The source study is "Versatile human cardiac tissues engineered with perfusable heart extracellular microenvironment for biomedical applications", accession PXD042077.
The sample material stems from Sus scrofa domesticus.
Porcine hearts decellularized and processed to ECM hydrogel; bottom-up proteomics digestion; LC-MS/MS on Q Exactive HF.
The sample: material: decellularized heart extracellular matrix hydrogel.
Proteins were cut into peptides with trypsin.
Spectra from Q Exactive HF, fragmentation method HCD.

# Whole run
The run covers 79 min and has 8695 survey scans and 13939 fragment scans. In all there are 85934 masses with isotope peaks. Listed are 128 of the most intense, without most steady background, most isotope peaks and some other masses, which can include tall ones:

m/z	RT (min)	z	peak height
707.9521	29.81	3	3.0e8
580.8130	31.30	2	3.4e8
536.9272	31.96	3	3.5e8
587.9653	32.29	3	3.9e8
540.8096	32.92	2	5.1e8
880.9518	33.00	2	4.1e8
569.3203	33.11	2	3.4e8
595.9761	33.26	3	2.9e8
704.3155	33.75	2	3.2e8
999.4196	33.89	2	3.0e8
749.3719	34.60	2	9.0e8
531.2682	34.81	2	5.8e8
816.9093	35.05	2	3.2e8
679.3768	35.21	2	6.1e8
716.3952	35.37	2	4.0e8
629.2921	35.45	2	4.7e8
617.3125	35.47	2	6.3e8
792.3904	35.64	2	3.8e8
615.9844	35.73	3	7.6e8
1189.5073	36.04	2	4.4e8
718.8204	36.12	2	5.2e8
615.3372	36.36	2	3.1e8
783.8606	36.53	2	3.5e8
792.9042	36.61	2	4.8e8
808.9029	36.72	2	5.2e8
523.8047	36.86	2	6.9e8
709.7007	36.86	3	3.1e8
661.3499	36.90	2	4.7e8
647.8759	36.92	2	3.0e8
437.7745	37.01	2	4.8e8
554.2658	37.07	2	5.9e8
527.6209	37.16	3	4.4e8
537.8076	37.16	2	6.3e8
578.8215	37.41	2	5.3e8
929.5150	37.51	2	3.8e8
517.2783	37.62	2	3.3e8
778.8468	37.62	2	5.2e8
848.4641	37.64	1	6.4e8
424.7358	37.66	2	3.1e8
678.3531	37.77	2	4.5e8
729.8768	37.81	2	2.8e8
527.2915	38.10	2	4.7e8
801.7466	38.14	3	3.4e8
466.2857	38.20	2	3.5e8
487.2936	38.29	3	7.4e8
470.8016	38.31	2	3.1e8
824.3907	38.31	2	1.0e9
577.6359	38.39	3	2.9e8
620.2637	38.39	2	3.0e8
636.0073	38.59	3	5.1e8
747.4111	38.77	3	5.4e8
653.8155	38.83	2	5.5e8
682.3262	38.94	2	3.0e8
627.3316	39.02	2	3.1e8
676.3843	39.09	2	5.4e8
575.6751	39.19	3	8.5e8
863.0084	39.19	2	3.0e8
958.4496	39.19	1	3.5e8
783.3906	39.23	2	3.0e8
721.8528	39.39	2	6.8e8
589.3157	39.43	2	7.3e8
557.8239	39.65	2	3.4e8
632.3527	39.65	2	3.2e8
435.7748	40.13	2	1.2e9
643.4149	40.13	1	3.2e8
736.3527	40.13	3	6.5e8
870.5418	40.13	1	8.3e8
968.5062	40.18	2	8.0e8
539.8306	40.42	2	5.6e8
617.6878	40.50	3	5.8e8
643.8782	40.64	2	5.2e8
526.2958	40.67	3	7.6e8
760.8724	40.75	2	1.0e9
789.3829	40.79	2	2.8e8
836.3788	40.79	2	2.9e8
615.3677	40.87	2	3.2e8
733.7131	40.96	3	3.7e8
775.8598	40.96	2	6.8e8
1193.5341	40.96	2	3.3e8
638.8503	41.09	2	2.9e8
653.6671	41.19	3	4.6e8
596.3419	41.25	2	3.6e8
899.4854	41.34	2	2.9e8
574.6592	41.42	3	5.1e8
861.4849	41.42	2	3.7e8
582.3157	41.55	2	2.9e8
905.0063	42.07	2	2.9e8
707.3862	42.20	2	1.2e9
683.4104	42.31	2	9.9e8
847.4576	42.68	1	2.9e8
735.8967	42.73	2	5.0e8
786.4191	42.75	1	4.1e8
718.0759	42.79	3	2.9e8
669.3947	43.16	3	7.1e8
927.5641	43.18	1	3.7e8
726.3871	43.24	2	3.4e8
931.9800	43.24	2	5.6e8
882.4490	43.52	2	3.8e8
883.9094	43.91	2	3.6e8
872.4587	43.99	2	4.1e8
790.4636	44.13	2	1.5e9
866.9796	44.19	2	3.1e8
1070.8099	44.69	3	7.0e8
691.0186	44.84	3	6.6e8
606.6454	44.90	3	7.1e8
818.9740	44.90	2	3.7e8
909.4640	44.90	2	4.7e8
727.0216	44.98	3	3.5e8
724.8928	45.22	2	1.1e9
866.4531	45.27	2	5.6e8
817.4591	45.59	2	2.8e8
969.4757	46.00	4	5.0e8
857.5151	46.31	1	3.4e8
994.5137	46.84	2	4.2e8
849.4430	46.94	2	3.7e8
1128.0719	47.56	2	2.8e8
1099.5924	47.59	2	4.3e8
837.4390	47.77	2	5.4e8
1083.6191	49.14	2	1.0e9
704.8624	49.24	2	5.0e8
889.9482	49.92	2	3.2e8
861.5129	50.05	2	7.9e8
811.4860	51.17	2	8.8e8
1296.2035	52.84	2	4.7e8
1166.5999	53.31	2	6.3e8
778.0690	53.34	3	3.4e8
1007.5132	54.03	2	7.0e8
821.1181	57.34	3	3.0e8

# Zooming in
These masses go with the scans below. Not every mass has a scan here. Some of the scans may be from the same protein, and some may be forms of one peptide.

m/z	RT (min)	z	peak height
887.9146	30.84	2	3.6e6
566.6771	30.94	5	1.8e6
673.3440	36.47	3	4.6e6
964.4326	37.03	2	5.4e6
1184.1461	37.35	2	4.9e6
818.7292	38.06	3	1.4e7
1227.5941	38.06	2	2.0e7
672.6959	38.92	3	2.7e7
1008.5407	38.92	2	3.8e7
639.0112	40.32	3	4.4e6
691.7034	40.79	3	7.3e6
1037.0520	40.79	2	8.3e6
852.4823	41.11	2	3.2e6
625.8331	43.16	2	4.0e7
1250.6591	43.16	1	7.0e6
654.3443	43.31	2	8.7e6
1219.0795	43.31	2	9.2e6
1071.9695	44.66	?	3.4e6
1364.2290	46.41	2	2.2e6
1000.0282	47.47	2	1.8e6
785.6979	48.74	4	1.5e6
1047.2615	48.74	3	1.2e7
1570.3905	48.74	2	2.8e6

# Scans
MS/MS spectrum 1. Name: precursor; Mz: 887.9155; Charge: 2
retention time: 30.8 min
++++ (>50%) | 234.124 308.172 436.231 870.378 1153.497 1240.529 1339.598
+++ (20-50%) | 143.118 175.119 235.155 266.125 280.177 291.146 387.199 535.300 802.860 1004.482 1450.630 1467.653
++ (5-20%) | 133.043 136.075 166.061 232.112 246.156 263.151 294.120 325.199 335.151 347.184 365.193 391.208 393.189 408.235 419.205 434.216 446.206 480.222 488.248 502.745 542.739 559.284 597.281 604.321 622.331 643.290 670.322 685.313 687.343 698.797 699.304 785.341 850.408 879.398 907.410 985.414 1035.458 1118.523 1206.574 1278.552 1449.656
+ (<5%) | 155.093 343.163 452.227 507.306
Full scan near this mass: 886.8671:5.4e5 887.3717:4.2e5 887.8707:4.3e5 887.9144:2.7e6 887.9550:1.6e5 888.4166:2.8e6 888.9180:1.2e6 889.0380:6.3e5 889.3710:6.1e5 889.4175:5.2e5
Sequence: (cam)-LHQVSPADSGEYVC(cam)R (80%)
Source protein: Basement membrane-specific heparan sulfate proteoglycan core protein (A0A481BCW8), if the peptide is right
Peak annotations:
| m/z | ion |
|---|---|
| 133.04 | C(cam) immonium |
| 136.08 | Y immonium |
| 143.12 | a1 |
| 175.12 | y1 |
| 266.13 | internal-HQ |
| 280.18 | a2 |
| 308.17 | b2 |
| 335.15 | y2 |
| 365.19 | internal-HQV |
| 387.20 | b7-NH3++ |
| 408.24 | a3 |
| 419.21 | b3-NH3 |
| 434.22 | y3 |
| 436.23 | b3 |
| 452.23 | internal-HQVS |
| 507.31 | a4 |
| 535.30 | b4 |
| 597.28 | y4 |
| 604.32 | b5-H2O |
| 622.33 | b5 |
| 802.86 | y14++ |
| 870.38 | y7 |
| 879.40 | precursor-NH3++ |
| 985.41 | y8 |
| 1153.50 | y10 |
| 1240.53 | y11 |
| 1339.60 | y12 |
| 1449.66 | y13-H2O |
| 1450.63 | y13-NH3 |
| 1467.65 | y13 |

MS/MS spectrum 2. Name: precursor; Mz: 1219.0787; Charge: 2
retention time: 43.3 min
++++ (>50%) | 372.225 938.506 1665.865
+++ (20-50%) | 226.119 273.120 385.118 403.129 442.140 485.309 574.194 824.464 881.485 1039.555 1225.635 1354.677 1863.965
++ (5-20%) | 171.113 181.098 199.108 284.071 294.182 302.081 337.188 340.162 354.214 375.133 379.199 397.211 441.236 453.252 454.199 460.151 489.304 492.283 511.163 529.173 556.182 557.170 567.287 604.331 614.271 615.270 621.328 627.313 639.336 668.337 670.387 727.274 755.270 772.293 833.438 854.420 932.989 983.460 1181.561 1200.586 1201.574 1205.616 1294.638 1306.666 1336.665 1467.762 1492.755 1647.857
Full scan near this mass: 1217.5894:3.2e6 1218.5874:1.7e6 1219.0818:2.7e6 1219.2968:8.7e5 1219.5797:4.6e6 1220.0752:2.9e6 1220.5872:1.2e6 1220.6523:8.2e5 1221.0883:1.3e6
Sequence: C(pyrocam)SATGNPTPTLEWTGGPGGQLPQK (70%)
Source protein: Basement membrane-specific heparan sulfate proteoglycan core protein (A0A481BCW8), if the peptide is right
Peak annotations:
| m/z | ion |
|---|---|
| 171.11 | internal-PT-CO |
| 181.10 | internal-PT-H2O |
| 199.11 | internal-PT |
| 226.12 | internal-PQ |
| 273.12 | internal-TGN |
| 284.07 | b3-H2O |
| 302.08 | b3 |
| 340.16 | internal-PGGQ |
| 354.21 | y3-H2O |
| 372.23 | y3 |
| 375.13 | a4 |
| 385.12 | b4-H2O |
| 397.21 | internal-PTPT |
| 403.13 | b4 |
| 441.24 | internal-PTLE |
| 442.14 | b5-H2O |
| 460.15 | b5 |
| 485.31 | y4 |
| 556.18 | b6-H2O |
| 557.17 | b6-NH3 |
| 574.19 | b6 |
| 627.31 | internal-PTLEW |
| 639.34 | internal-PTPTLE |
| 670.39 | y6 |
| 755.27 | b8-NH3 |
| 772.29 | b8 |
| 824.46 | y8 |
| 833.44 | y16++ |
| 881.49 | y9 |
| 938.51 | y10 |
| 1039.56 | y11 |
| 1225.64 | y12 |
| 1336.67 | y13-H2O |
| 1354.68 | y13 |
| 1467.76 | y14 |
| 1647.86 | y16-H2O |
| 1665.87 | y16 |
| 1863.97 | y18 |

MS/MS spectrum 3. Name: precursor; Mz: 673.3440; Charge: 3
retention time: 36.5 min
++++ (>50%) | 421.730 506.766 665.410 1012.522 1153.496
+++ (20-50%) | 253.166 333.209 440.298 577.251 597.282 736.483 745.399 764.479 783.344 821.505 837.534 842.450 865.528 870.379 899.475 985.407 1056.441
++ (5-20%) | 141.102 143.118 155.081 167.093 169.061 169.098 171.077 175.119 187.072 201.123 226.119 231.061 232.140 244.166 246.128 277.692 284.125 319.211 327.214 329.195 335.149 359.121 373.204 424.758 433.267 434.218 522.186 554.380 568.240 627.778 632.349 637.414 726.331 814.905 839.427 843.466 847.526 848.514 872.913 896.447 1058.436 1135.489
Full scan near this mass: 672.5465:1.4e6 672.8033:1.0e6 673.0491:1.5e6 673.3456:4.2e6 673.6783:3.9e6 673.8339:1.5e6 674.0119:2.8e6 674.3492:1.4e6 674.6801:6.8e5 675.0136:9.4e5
Sequence: (cam)-LRLPQVTPADSGEYVC(cam)R (70%)
Source protein: Basement membrane-specific heparan sulfate proteoglycan core protein (A0A481BCW8), if the peptide is right
Peak annotations:
| m/z | ion |
|---|---|
| 141.10 | internal-PA-CO |
| 143.12 | a1 |
| 169.10 | internal-PA |
| 175.12 | y1 |
| 187.07 | internal-AD |
| 201.12 | internal-VT |
| 226.12 | internal-PQ |
| 284.13 | internal-PAD |
| 327.21 | b2 |
| 333.21 | b5++ |
| 335.15 | y2 |
| 424.76 | b7-NH3++ |
| 433.27 | b7++ |
| 434.22 | y3 |
| 440.30 | b3 |
| 568.24 | y10-H2O++ |
| 577.25 | y10++ |
| 597.28 | y4 |
| 627.78 | y11++ |
| 637.41 | a5 |
| 665.41 | b5 |
| 726.33 | y5 |
| 736.48 | a6 |
| 764.48 | b6 |
| 783.34 | y6 |
| 837.53 | a7 |
| 865.53 | b7 |
| 870.38 | y7 |
| 985.41 | y8 |
| 1056.44 | y9 |
| 1135.49 | y10-H2O |
| 1153.50 | y10 |

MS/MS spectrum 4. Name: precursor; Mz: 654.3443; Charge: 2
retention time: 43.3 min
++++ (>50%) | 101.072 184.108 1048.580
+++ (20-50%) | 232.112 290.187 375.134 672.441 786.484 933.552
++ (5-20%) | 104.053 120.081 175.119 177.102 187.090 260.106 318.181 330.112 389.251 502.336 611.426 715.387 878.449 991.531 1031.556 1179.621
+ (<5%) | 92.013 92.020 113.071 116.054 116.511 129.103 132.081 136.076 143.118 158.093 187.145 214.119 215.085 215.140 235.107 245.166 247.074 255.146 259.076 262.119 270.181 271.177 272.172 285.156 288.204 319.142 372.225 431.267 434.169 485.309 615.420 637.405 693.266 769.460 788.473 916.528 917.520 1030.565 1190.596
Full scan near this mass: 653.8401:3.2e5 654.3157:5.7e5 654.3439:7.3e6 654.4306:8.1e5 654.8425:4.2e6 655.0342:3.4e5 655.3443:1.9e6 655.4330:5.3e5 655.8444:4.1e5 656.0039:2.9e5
Sequence: (cam)-AMDFNGILTIR (85%)
Source protein: Basement membrane-specific heparan sulfate proteoglycan core protein (A0A481BCW8)
Peak annotations:
| m/z | ion |
|---|---|
| 101.07 | a1 |
| 104.05 | M immonium |
| 120.08 | F immonium |
| 158.09 | y1-NH3 |
| 175.12 | y1 |
| 187.15 | internal-LT-CO |
| 215.14 | internal-LT |
| 232.11 | a2 |
| 247.07 | internal-MD |
| 260.11 | b2 |
| 262.12 | internal-FN |
| 271.18 | y2-NH3 |
| 285.16 | internal-NGI |
| 288.20 | y2 |
| 319.14 | internal-FNG |
| 372.23 | y3-NH3 |
| 375.13 | b3 |
| 389.25 | y3 |
| 434.17 | internal-DFNG |
| 485.31 | y4-NH3 |
| 502.34 | y4 |
| 615.42 | y5 |
| 672.44 | y6 |
| 693.27 | b6 |
| 769.46 | y7-NH3 |
| 786.48 | y7 |
| 916.53 | y8-NH3 |
| 933.55 | y8 |
| 1030.57 | y9-H2O |
| 1031.56 | y9-NH3 |
| 1048.58 | y9 |
| 1179.62 | y10 |

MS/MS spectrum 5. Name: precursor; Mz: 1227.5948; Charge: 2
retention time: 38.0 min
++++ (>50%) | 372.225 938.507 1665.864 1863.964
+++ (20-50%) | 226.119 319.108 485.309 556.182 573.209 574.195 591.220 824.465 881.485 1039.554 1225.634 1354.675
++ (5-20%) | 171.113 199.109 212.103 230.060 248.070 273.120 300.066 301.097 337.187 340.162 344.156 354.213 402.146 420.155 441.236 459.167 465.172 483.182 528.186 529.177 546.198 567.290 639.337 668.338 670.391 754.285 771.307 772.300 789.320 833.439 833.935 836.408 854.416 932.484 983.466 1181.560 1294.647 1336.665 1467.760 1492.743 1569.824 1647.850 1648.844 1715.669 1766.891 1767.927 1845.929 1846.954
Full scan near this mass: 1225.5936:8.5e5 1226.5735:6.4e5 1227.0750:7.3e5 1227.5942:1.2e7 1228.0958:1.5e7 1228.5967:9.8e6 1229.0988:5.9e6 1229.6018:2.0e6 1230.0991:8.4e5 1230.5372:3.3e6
Sequence: C(cam)SATGNPTPTLEWTGGPGGQLPQK (99%)
Source protein: Basement membrane-specific heparan sulfate proteoglycan core protein (A0A481BCW8)
Peak annotations:
| m/z | ion |
|---|---|
| 171.11 | internal-PT-CO |
| 199.11 | internal-PT |
| 212.10 | internal-NP |
| 226.12 | internal-PQ |
| 230.06 | b2-H2O |
| 248.07 | b2 |
| 273.12 | internal-TGN |
| 301.10 | b3-H2O |
| 319.11 | b3 |
| 340.16 | internal-PGGQ |
| 344.16 | internal-ATGN |
| 354.21 | y3-H2O |
| 372.23 | y3 |
| 402.15 | b4-H2O |
| 420.16 | b4 |
| 441.24 | internal-PTLE |
| 459.17 | b5-H2O |
| 485.31 | y4 |
| 573.21 | b6-H2O |
| 574.20 | b6-NH3 |
| 591.22 | b6 |
| 639.34 | internal-PTPTLE |
| 670.39 | y6 |
| 771.31 | b8-H2O |
| 772.30 | b8-NH3 |
| 789.32 | b8 |
| 824.47 | y8 |
| 833.44 | y16++ |
| 833.94 | y16++ 13C |
| 881.49 | y9 |
| 932.48 | y18++ |
| 938.51 | y10 |
| 1039.55 | y11 |
| 1225.63 | y12 |
| 1336.67 | y13-H2O |
| 1354.68 | y13 |
| 1467.76 | y14 |
| 1647.85 | y16-H2O |
| 1648.84 | y16-NH3 |
| 1665.86 | y16 |
| 1863.96 | y18 |

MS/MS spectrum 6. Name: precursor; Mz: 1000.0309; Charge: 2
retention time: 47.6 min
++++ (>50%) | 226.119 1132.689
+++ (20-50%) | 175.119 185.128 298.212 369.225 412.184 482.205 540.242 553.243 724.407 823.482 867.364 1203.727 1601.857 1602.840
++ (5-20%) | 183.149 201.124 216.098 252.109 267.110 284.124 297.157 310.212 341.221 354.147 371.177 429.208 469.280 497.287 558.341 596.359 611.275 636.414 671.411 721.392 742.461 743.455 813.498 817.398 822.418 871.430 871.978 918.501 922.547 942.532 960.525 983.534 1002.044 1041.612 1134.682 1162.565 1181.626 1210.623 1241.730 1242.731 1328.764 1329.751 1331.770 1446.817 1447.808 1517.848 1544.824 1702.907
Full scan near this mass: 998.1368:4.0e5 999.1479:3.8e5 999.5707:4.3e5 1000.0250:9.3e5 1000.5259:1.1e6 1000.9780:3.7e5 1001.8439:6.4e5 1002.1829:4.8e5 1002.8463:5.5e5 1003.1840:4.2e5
Sequence: C(cam)LPQ(-nh3)ADQAPLVVQVQPPR (70%)
Source protein: Basement membrane-specific heparan sulfate proteoglycan core protein (A0A481BCW8), if the peptide is right
Peak annotations:
| m/z | ion |
|---|---|
| 175.12 | y1 |
| 226.12 | internal-QP |
| 297.16 | internal-QAP |
| 310.21 | internal-PLV |
| 369.23 | y3 |
| 371.18 | b3 |
| 412.18 | internal-DQAP |
| 482.21 | b4 |
| 497.29 | y4 |
| 553.24 | b5 |
| 558.34 | y10-NH3++ |
| 596.36 | y5 |
| 636.41 | internal-PLVVQV |
| 724.41 | y6 |
| 823.48 | y7 |
| 867.36 | b8 |
| 922.55 | y8 |
| 1132.69 | y10 |
| 1203.73 | y11 |
| 1331.77 | y12 |
| 1446.82 | y13 |
| 1447.81 | y13 13C |
| 1517.85 | y14 |

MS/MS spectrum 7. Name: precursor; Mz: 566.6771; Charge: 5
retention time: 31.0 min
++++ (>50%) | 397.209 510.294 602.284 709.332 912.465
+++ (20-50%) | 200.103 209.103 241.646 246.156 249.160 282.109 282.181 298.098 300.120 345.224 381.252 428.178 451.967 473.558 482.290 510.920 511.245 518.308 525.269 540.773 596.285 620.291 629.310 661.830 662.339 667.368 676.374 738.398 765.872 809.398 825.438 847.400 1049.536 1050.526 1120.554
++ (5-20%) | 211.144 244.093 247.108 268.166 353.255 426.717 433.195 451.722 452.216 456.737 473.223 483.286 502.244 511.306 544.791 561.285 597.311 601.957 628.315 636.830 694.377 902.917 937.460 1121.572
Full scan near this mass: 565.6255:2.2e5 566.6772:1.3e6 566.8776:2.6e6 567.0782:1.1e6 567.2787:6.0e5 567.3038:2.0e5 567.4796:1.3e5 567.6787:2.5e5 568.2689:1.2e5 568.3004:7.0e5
Sequence: LPAVEPSDQAQYLC(cam)HAHSSAGQHVAR (99%)
Source protein: Basement membrane-specific heparan sulfate proteoglycan core protein (A0A481BCW8)
Peak annotations:
| m/z | ion |
|---|---|
| 200.10 | internal-QA |
| 209.10 | internal-HA |
| 211.14 | b2 |
| 241.65 | y4++ |
| 244.09 | internal-DQ |
| 246.16 | y2 |
| 268.17 | internal-PAV |
| 282.11 | internal-PSD-H2O |
| 282.18 | b3 |
| 298.10 | internal-C(cam)H |
| 300.12 | internal-PSD |
| 345.22 | y3 |
| 353.26 | a4 |
| 381.25 | b4 |
| 397.21 | internal-PAVE |
| 428.18 | internal-PSDQ |
| 433.20 | internal-HAHS |
| 456.74 | y9++ |
| 473.22 | y13+++ |
| 473.56 | y13+++ 13C |
| 482.29 | y4 |
| 510.29 | b5 |
| 510.92 | y14+++ |
| 525.27 | y10++ |
| 629.31 | y12++ |
| 667.37 | y6 |
| 676.37 | b7-H2O |
| 694.38 | b7 |
| 709.33 | y13++ |
| 738.40 | y7 |
| 765.87 | y14++ |
| 809.40 | b8 |
| 825.44 | y8 |
| 847.40 | y15++ |
| 902.92 | y16-NH3++ |
| 912.47 | y9 |
| 937.46 | b9 |
| 1049.54 | y10 |
| 1120.55 | y11 |

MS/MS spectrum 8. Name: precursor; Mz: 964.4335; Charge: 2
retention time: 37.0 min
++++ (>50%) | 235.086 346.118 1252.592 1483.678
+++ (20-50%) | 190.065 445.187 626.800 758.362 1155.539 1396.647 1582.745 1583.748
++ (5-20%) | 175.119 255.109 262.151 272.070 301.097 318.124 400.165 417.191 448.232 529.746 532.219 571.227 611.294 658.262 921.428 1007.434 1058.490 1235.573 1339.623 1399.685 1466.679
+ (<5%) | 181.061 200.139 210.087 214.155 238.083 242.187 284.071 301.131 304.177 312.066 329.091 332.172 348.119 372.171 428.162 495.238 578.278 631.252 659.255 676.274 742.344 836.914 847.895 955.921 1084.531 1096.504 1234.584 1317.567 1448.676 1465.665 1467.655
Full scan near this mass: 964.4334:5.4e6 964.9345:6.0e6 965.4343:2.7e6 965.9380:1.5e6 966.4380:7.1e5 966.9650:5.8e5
Sequence: (cam)-C(cam)QVSGSPPHYFYWSR (70%)
Source protein: Basement membrane-specific heparan sulfate proteoglycan core protein (A0A481BCW8), if the peptide is right
Peak annotations:
| m/z | ion |
|---|---|
| 175.12 | y1 |
| 190.07 | a1 |
| 262.15 | y2 |
| 301.13 | internal-HY |
| 318.12 | a2 |
| 329.09 | b2-NH3 |
| 332.17 | internal-PPH |
| 346.12 | b2 |
| 417.19 | a3 |
| 428.16 | b3-NH3 |
| 445.19 | b3 |
| 448.23 | y3 |
| 495.24 | internal-PPHY |
| 529.75 | y7++ |
| 532.22 | b4 |
| 571.23 | b5-H2O |
| 578.28 | y8++ |
| 611.29 | y4 |
| 626.80 | y9++ |
| 658.26 | b6-H2O |
| 676.27 | b6 |
| 742.34 | y12++ |
| 758.36 | y5 |
| 921.43 | y6 |
| 955.92 | precursor-NH3++ |
| 1007.43 | b9 |
| 1058.49 | y7 |
| 1155.54 | y8 |
| 1234.58 | y9-H2O |
| 1235.57 | y9-NH3 |
| 1252.59 | y9 |
| 1317.57 | b11 |
| 1339.62 | y10 |
| 1396.65 | y11 |
| 1465.67 | y12-H2O |
| 1466.68 | y12-H2O 13C |
| 1483.68 | y12 |
| 1582.75 | y13 |
| 1583.75 | y13 13C |

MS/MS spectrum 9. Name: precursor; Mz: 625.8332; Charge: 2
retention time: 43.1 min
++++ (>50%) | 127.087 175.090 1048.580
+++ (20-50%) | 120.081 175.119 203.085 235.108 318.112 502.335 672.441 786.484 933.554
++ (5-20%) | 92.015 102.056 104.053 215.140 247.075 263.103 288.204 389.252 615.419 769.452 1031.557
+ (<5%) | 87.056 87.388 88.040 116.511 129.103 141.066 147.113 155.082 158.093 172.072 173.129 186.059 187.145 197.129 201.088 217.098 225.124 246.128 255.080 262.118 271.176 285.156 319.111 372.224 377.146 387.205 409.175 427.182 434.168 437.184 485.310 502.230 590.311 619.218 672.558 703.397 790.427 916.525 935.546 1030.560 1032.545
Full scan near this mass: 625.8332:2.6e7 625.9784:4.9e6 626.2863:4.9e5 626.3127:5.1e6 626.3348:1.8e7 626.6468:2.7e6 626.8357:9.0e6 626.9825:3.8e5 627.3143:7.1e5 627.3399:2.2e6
Against scan 4, the neutral mass is about 57.02 Da lighter. The peaks in common include scan 4's y2, y3, y4, y5, y6, y7, y8 and y9. Moved by the same mass: scan 4's b2 to 203.09, b3 to 318.11.
Sequence: AMDFNGILTIR (99%)
Source protein: Basement membrane-specific heparan sulfate proteoglycan core protein (A0A481BCW8)
Peak annotations:
| m/z | ion |
|---|---|
| 87.06 | N immonium |
| 88.04 | D immonium |
| 104.05 | M immonium |
| 120.08 | F immonium |
| 158.09 | y1-NH3 |
| 172.07 | internal-NG |
| 175.09 | a2 |
| 175.12 | y1 |
| 187.15 | internal-LT-CO |
| 197.13 | internal-LT-H2O |
| 203.09 | b2 |
| 215.14 | internal-LT |
| 235.11 | internal-DF-CO |
| 247.08 | internal-MD |
| 262.12 | internal-FN |
| 263.10 | internal-DF |
| 271.18 | y2-NH3 |
| 285.16 | internal-NGI |
| 288.20 | y2 |
| 318.11 | b3 |
| 372.22 | y3-NH3 |
| 377.15 | internal-DFN |
| 389.25 | y3 |
| 434.17 | internal-DFNG |
| 485.31 | y4-NH3 |
| 502.34 | y4 |
| 590.31 | y10++ |
| 615.42 | y5 |
| 619.22 | b6-NH3 |
| 672.44 | y6 |
| 769.45 | y7-NH3 |
| 786.48 | y7 |
| 916.53 | y8-NH3 |
| 933.55 | y8 |
| 1030.56 | y9-H2O |
| 1031.56 | y9-NH3 |
| 1048.58 | y9 |

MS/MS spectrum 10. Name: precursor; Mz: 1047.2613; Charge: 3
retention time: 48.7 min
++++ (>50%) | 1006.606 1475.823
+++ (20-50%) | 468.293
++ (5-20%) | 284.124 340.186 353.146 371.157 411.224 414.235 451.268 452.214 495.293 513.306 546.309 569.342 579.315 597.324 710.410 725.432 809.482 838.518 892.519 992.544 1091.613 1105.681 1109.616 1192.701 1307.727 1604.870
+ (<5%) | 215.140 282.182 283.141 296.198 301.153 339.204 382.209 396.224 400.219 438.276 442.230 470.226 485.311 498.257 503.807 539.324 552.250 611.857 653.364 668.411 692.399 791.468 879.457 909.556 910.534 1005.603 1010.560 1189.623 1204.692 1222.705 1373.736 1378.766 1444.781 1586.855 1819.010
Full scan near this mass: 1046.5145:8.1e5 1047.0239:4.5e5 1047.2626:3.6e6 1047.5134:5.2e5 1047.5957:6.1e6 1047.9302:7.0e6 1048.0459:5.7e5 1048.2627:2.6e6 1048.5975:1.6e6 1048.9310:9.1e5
Sequence: IVGGSVPLEASVLVTIEPADSVPALGVTPPVR (99%)
Source protein: Basement membrane-specific heparan sulfate proteoglycan core protein (A0A481BCW8)
Peak annotations:
| m/z | ion |
|---|---|
| 215.14 | internal-TI |
| 282.18 | internal-PAL |
| 284.12 | internal-PAD |
| 301.15 | internal-VGGS |
| 339.20 | internal-PALG |
| 340.19 | internal-PLE |
| 371.16 | internal-PADS |
| 396.22 | b5-H2O |
| 411.22 | internal-PLEA |
| 414.24 | b5 |
| 451.27 | y4-NH3 |
| 468.29 | y4 |
| 470.23 | internal-PADSV |
| 485.31 | a6 |
| 495.29 | b6-H2O |
| 498.26 | internal-PLEAS |
| 503.81 | y10++ |
| 513.31 | b6 |
| 569.34 | y5 |
| 597.32 | internal-PLEASV |
| 668.41 | y6 |
| 725.43 | y7 |
| 838.52 | y8 |
| 892.52 | y9-NH3 |
| 909.56 | y9 |
| 992.54 | b11-H2O |
| 1006.61 | y10 |
| 1010.56 | b11 |
| 1091.61 | b12-H2O |
| 1105.68 | y11 |
| 1109.62 | b12 |
| 1192.70 | y12 |
| 1204.69 | b13-H2O |
| 1222.71 | b13 |
| 1307.73 | y13 |
| 1378.77 | y14 |
| 1475.82 | y15 |
| 1586.86 | y16-H2O |
| 1604.87 | y16 |
| 1819.01 | y18 |

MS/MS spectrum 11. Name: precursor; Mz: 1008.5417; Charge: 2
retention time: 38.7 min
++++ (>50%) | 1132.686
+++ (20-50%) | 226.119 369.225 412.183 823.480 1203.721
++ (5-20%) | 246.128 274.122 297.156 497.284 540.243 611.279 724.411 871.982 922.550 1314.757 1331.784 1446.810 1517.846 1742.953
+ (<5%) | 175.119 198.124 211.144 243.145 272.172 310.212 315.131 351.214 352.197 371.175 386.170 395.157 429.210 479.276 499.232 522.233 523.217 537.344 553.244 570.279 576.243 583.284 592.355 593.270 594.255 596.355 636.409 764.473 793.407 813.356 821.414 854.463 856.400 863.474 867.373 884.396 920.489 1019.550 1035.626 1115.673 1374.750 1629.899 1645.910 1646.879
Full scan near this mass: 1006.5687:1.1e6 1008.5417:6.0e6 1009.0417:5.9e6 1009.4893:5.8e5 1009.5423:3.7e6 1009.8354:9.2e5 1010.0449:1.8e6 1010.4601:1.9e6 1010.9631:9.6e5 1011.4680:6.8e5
Sequence: C(cam)LPQADQAPLVVQVQPPR (99%)
Source protein: Basement membrane-specific heparan sulfate proteoglycan core protein (A0A481BCW8)
Peak annotations:
| m/z | ion |
|---|---|
| 175.12 | y1 |
| 198.12 | internal-PQ-CO |
| 211.14 | internal-LP |
| 226.12 | internal-PQ |
| 246.13 | a2 |
| 272.17 | y2 |
| 274.12 | b2 |
| 297.16 | internal-PQA |
| 310.21 | internal-PLV |
| 315.13 | internal-QAD |
| 351.21 | y3-H2O |
| 352.20 | y3-NH3 |
| 369.23 | y3 |
| 371.18 | b3 |
| 386.17 | internal-ADQA |
| 412.18 | internal-PQAD |
| 479.28 | y4-H2O |
| 497.28 | y4 |
| 499.23 | b4 |
| 537.34 | internal-PLVVQ |
| 540.24 | internal-PQADQ |
| 553.24 | b5-NH3 |
| 596.36 | y5 |
| 611.28 | internal-PQADQA |
| 636.41 | internal-PLVVQV |
| 724.41 | y6 |
| 813.36 | b7 |
| 823.48 | y7 |
| 856.40 | a8 |
| 863.47 | y16-NH3++ |
| 867.37 | b8-NH3 |
| 871.98 | y16++ |
| 884.40 | b8 |
| 922.55 | y8 |
| 1035.63 | y9 |
| 1132.69 | y10 |
| 1203.72 | y11 |
| 1314.76 | y12-NH3 |
| 1331.78 | y12 |
| 1446.81 | y13 |
| 1517.85 | y14 |
| 1645.91 | y15 |
| 1742.95 | y16 |

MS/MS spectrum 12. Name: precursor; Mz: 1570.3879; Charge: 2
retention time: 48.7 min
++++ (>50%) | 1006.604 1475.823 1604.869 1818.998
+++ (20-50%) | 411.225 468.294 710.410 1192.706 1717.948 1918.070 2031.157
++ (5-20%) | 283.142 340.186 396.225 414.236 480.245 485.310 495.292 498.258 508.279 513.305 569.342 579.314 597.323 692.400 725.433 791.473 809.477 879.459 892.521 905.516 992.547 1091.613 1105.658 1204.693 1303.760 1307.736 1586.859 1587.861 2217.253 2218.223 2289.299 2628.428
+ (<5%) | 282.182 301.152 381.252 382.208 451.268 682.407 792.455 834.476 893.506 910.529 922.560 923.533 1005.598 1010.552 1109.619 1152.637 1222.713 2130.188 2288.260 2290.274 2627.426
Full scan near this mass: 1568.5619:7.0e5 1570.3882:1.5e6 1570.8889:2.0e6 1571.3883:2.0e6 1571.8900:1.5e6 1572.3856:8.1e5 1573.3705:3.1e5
Same neutral mass as scan 10, at another charge and at about the same time. The peaks in common include scan 10's y5, y7, y10, y12, y13, y15, y16 and y18.
Sequence: IVGGSVPLEASVLVTIEPADSVPALGVTPPVR (99%)
Source protein: Basement membrane-specific heparan sulfate proteoglycan core protein (A0A481BCW8)
Peak annotations:
| m/z | ion |
|---|---|
| 282.18 | internal-PAL |
| 301.15 | internal-VGGS |
| 340.19 | internal-PLE |
| 381.25 | internal-VPAL |
| 396.23 | b5-H2O |
| 411.23 | internal-PLEA |
| 414.24 | b5 |
| 451.27 | y4-NH3 |
| 468.29 | y4 |
| 485.31 | a6 |
| 495.29 | b6-H2O |
| 498.26 | internal-PLEAS |
| 513.31 | b6 |
| 569.34 | y5 |
| 597.32 | internal-PLEASV |
| 725.43 | y7 |
| 834.48 | b9-H2O |
| 892.52 | y9-NH3 |
| 905.52 | b10-H2O |
| 992.55 | b11-H2O |
| 1006.60 | y10 |
| 1010.55 | b11 |
| 1091.61 | b12-H2O |
| 1109.62 | b12 |
| 1192.71 | y12 |
| 1204.69 | b13-H2O |
| 1222.71 | b13 |
| 1303.76 | b14-H2O |
| 1307.74 | y13 |
| 1475.82 | y15 |
| 1586.86 | y16-H2O |
| 1587.86 | y16-H2O 13C |
| 1604.87 | y16 |
| 1717.95 | y17 |
| 1819.00 | y18 |
| 1918.07 | y19 |
| 2031.16 | y20 |
| 2217.25 | y22 |

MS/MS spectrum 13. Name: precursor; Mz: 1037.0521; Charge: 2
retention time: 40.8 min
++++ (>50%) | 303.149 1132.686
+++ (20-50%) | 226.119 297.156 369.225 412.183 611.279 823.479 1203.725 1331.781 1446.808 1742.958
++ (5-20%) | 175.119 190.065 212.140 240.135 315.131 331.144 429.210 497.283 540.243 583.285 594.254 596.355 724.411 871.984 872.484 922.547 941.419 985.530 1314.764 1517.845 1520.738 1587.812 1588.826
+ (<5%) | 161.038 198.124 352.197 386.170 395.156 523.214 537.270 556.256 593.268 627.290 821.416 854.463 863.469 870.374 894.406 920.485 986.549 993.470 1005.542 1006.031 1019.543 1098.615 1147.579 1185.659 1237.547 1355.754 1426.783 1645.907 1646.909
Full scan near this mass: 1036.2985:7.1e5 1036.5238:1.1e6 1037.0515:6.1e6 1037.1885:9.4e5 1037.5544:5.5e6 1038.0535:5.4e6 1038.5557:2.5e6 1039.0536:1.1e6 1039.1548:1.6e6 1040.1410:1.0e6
Compared with scan 11, the neutral mass is about 57.02 Da heavier. Shared peaks include scan 11's y10, y11, y12, y13, y14, y15, y16 and y16++. Moved by the same mass: scan 11's b2 to 331.14, b4 to 556.26, b7 to 870.37, b8 to 941.42.
Sequence: (cam)-C(cam)LPQADQAPLVVQVQPPR (55%)
Source protein: Basement membrane-specific heparan sulfate proteoglycan core protein (A0A481BCW8), if the peptide is right
Peak annotations:
| m/z | ion |
|---|---|
| 175.12 | y1 |
| 190.07 | a1 |
| 198.12 | internal-PQ-CO |
| 226.12 | internal-PQ |
| 297.16 | internal-PQA |
| 303.15 | a2 |
| 315.13 | internal-QAD |
| 331.14 | b2 |
| 352.20 | y3-NH3 |
| 369.23 | y3 |
| 386.17 | internal-ADQA |
| 412.18 | internal-PQAD |
| 497.28 | y4 |
| 540.24 | internal-PQADQ |
| 556.26 | b4 |
| 596.36 | y5 |
| 611.28 | internal-PQADQA |
| 627.29 | b5 |
| 724.41 | y6 |
| 823.48 | y7 |
| 863.47 | y16-NH3++ |
| 870.37 | b7 |
| 871.98 | y16++ |
| 872.48 | y16++ 13C |
| 922.55 | y8 |
| 941.42 | b8 |
| 1132.69 | y10 |
| 1203.73 | y11 |
| 1314.76 | y12-NH3 |
| 1331.78 | y12 |
| 1446.81 | y13 |
| 1517.85 | y14 |
| 1645.91 | y15 |
| 1646.91 | y15 13C |
| 1742.96 | y16 |

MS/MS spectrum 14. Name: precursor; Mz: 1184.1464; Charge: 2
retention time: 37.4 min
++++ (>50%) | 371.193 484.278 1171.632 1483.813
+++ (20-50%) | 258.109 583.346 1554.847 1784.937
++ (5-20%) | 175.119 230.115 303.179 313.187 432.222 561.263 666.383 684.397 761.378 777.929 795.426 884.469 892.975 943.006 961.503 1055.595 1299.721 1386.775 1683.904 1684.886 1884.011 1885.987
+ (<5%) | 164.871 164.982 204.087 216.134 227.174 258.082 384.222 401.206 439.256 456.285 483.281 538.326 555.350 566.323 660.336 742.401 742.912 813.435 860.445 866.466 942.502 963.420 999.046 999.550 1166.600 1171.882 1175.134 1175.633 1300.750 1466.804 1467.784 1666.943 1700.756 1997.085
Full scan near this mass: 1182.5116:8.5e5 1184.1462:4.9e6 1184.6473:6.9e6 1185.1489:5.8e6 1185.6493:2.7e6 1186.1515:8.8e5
Sequence: (cam)-AELLVTEAPSKPITVTVEEQR (70%)
Source protein: Basement membrane-specific heparan sulfate proteoglycan core protein (A0A481BCW8), if the peptide is right
Peak annotations:
| m/z | ion |
|---|---|
| 175.12 | y1 |
| 216.13 | internal-SK |
| 227.17 | internal-LL |
| 230.12 | a2 |
| 258.11 | b2 |
| 303.18 | y2 |
| 313.19 | internal-PSK |
| 371.19 | b3 |
| 384.22 | internal-APSK |
| 401.21 | internal-VTEA |
| 432.22 | y3 |
| 456.29 | a4 |
| 484.28 | b4 |
| 555.35 | a5 |
| 561.26 | y4 |
| 583.35 | b5 |
| 660.34 | y5 |
| 666.38 | b6-H2O |
| 684.40 | b6 |
| 742.40 | y13++ |
| 761.38 | y6 |
| 777.93 | y14++ |
| 795.43 | b7-H2O |
| 813.44 | b7 |
| 860.45 | y7 |
| 866.47 | b8-H2O |
| 884.47 | b8 |
| 892.98 | y16++ |
| 942.50 | y17++ |
| 943.01 | y17++ 13C |
| 961.50 | y8 |
| 999.05 | y18++ |
| 999.55 | y18++ 13C |
| 1055.60 | y19++ |
| 1171.63 | y10 |
| 1175.13 | precursor-H2O++ |
| 1175.63 | precursor-NH3++ |
| 1299.72 | y11 |
| 1386.78 | y12 |
| 1466.80 | y13-NH3 |
| 1483.81 | y13 |
| 1554.85 | y14 |
| 1683.90 | y15 |
| 1784.94 | y16 |
| 1884.01 | y17 |
| 1997.09 | y18 |

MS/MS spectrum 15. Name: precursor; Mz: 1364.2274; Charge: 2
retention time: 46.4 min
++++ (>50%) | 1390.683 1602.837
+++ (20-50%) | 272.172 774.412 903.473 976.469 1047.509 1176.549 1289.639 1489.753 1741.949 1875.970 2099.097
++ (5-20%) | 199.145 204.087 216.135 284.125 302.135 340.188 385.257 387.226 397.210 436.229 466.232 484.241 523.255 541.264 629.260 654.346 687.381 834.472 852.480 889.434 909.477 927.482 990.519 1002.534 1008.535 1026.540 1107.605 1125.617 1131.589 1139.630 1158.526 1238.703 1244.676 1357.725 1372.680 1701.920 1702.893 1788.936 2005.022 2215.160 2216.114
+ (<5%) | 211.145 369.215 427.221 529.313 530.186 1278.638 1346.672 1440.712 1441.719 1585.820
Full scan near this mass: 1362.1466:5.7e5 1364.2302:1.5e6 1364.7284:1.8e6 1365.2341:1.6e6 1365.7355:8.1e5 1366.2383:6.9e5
Sequence: VVLGSGPLESSVLVTIEASDSGTGSIPR (99%)
Source protein: Basement membrane-specific heparan sulfate proteoglycan core protein (A0A481BCW8)
Peak annotations:
| m/z | ion |
|---|---|
| 199.15 | b2 |
| 211.15 | internal-PL |
| 272.17 | y2 |
| 340.19 | internal-PLE |
| 385.26 | y3 |
| 387.23 | internal-SSVL |
| 397.21 | internal-GPLE |
| 427.22 | internal-PLES |
| 529.31 | y5 |
| 687.38 | y7 |
| 774.41 | y8 |
| 834.47 | b9-H2O |
| 852.48 | b9 |
| 889.43 | y9 |
| 976.47 | y10 |
| 1008.54 | b11-H2O |
| 1026.54 | b11 |
| 1047.51 | y11 |
| 1107.61 | b12-H2O |
| 1125.62 | b12 |
| 1176.55 | y12 |
| 1238.70 | b13 |
| 1289.64 | y13 |
| 1372.68 | y14-H2O |
| 1390.68 | y14 |
| 1489.75 | y15 |
| 1585.82 | y16-NH3 |
| 1602.84 | y16 |
| 1701.92 | y17 |
| 1788.94 | y18 |
| 1875.97 | y19 |
| 2005.02 | y20 |
| 2215.16 | y22 |

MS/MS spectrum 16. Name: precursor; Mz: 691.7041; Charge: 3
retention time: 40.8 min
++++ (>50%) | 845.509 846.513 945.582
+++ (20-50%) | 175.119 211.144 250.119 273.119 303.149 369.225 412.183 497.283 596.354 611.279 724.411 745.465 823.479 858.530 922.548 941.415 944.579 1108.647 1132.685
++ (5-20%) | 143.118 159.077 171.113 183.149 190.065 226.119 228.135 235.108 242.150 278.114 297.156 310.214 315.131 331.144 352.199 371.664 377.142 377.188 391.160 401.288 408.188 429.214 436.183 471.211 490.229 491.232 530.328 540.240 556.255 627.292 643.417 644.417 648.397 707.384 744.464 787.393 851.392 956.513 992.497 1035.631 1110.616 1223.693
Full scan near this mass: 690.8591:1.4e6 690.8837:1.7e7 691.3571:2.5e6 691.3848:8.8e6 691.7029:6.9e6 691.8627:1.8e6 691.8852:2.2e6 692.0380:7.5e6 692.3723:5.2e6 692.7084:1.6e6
Relative to scan 11, the neutral mass is about 57.02 Da heavier. Shared peaks include that scan's y3, y4, y5, y6, y7, y8, y9 and y10. Moved by the same mass: that scan's b2 to 331.14, b4 to 556.26, b8 to 941.42.
Sequence: (cam)-C(cam)LPQADQAPLVVQVQPPR (70%)
Source protein: Basement membrane-specific heparan sulfate proteoglycan core protein (A0A481BCW8), if the peptide is right
Peak annotations:
| m/z | ion |
|---|---|
| 175.12 | y1 |
| 190.07 | a1 |
| 297.16 | internal-PQA |
| 303.15 | a2 |
| 310.21 | internal-PLV |
| 315.13 | internal-QAD |
| 331.14 | b2 |
| 352.20 | y3-NH3 |
| 369.23 | y3 |
| 412.18 | internal-PQAD |
| 497.28 | y4 |
| 540.24 | internal-PQADQ |
| 556.26 | b4 |
| 596.35 | y5 |
| 611.28 | internal-PQADQA |
| 627.29 | b5 |
| 707.38 | y6-NH3 |
| 724.41 | y6 |
| 823.48 | y7 |
| 922.55 | y8 |
| 941.42 | b8 |
| 1035.63 | y9 |
| 1132.69 | y10 |

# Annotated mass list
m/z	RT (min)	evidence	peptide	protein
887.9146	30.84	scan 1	(cam)-LHQVSPADSGEYVC(cam)R (uncertain)	Basement membrane-specific heparan sulfate proteoglycan core protein (A0A481BCW8), if the peptide is right
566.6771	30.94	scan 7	LPAVEPSDQAQYLC(cam)HAHSSAGQHVAR	Basement membrane-specific heparan sulfate proteoglycan core protein (A0A481BCW8)
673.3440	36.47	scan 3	(cam)-LRLPQVTPADSGEYVC(cam)R (uncertain)	Basement membrane-specific heparan sulfate proteoglycan core protein (A0A481BCW8), if the peptide is right
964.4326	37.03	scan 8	(cam)-C(cam)QVSGSPPHYFYWSR (uncertain)	Basement membrane-specific heparan sulfate proteoglycan core protein (A0A481BCW8), if the peptide is right
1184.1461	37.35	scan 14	(cam)-AELLVTEAPSKPITVTVEEQR (uncertain)	Basement membrane-specific heparan sulfate proteoglycan core protein (A0A481BCW8), if the peptide is right
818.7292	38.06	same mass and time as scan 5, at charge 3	C(cam)SATGNPTPTLEWTGGPGGQLPQK	Basement membrane-specific heparan sulfate proteoglycan core protein (A0A481BCW8)
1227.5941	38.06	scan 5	C(cam)SATGNPTPTLEWTGGPGGQLPQK	Basement membrane-specific heparan sulfate proteoglycan core protein (A0A481BCW8)
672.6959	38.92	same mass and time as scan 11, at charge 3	C(cam)LPQADQAPLVVQVQPPR	Basement membrane-specific heparan sulfate proteoglycan core protein (A0A481BCW8)
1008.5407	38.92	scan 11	C(cam)LPQADQAPLVVQVQPPR	Basement membrane-specific heparan sulfate proteoglycan core protein (A0A481BCW8)
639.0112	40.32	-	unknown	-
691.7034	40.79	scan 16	(cam)-C(cam)LPQADQAPLVVQVQPPR (uncertain)	Basement membrane-specific heparan sulfate proteoglycan core protein (A0A481BCW8), if the peptide is right
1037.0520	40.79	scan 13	(cam)-C(cam)LPQADQAPLVVQVQPPR (uncertain)	Basement membrane-specific heparan sulfate proteoglycan core protein (A0A481BCW8), if the peptide is right
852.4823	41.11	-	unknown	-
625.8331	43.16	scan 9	AMDFNGILTIR	Basement membrane-specific heparan sulfate proteoglycan core protein (A0A481BCW8)
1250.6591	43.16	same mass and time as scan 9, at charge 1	AMDFNGILTIR	Basement membrane-specific heparan sulfate proteoglycan core protein (A0A481BCW8)
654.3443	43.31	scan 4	(cam)-AMDFNGILTIR	Basement membrane-specific heparan sulfate proteoglycan core protein (A0A481BCW8)
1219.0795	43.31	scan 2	C(pyrocam)SATGNPTPTLEWTGGPGGQLPQK (uncertain)	Basement membrane-specific heparan sulfate proteoglycan core protein (A0A481BCW8), if the peptide is right
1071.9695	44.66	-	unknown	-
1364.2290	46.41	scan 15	VVLGSGPLESSVLVTIEASDSGTGSIPR	Basement membrane-specific heparan sulfate proteoglycan core protein (A0A481BCW8)
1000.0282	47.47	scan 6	C(cam)LPQ(-nh3)ADQAPLVVQVQPPR (uncertain)	Basement membrane-specific heparan sulfate proteoglycan core protein (A0A481BCW8), if the peptide is right
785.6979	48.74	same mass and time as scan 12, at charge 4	IVGGSVPLEASVLVTIEPADSVPALGVTPPVR	Basement membrane-specific heparan sulfate proteoglycan core protein (A0A481BCW8)
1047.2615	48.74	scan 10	IVGGSVPLEASVLVTIEPADSVPALGVTPPVR	Basement membrane-specific heparan sulfate proteoglycan core protein (A0A481BCW8)
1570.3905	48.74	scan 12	IVGGSVPLEASVLVTIEPADSVPALGVTPPVR	Basement membrane-specific heparan sulfate proteoglycan core protein (A0A481BCW8)

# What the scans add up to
- Scans 4, 5, 7, 9, 10, 11, 12 and 15: 6 peptides of Basement membrane-specific heparan sulfate proteoglycan core protein (A0A481BCW8). These scans cover residues 1672-1689, 1822-1832, 1891-1914, 1924-1949, 2229-2256 and 2422-2453 of its 4403 residues. Scans 1, 2, 3, 6, 8, 13, 14 and 16 may belong here too.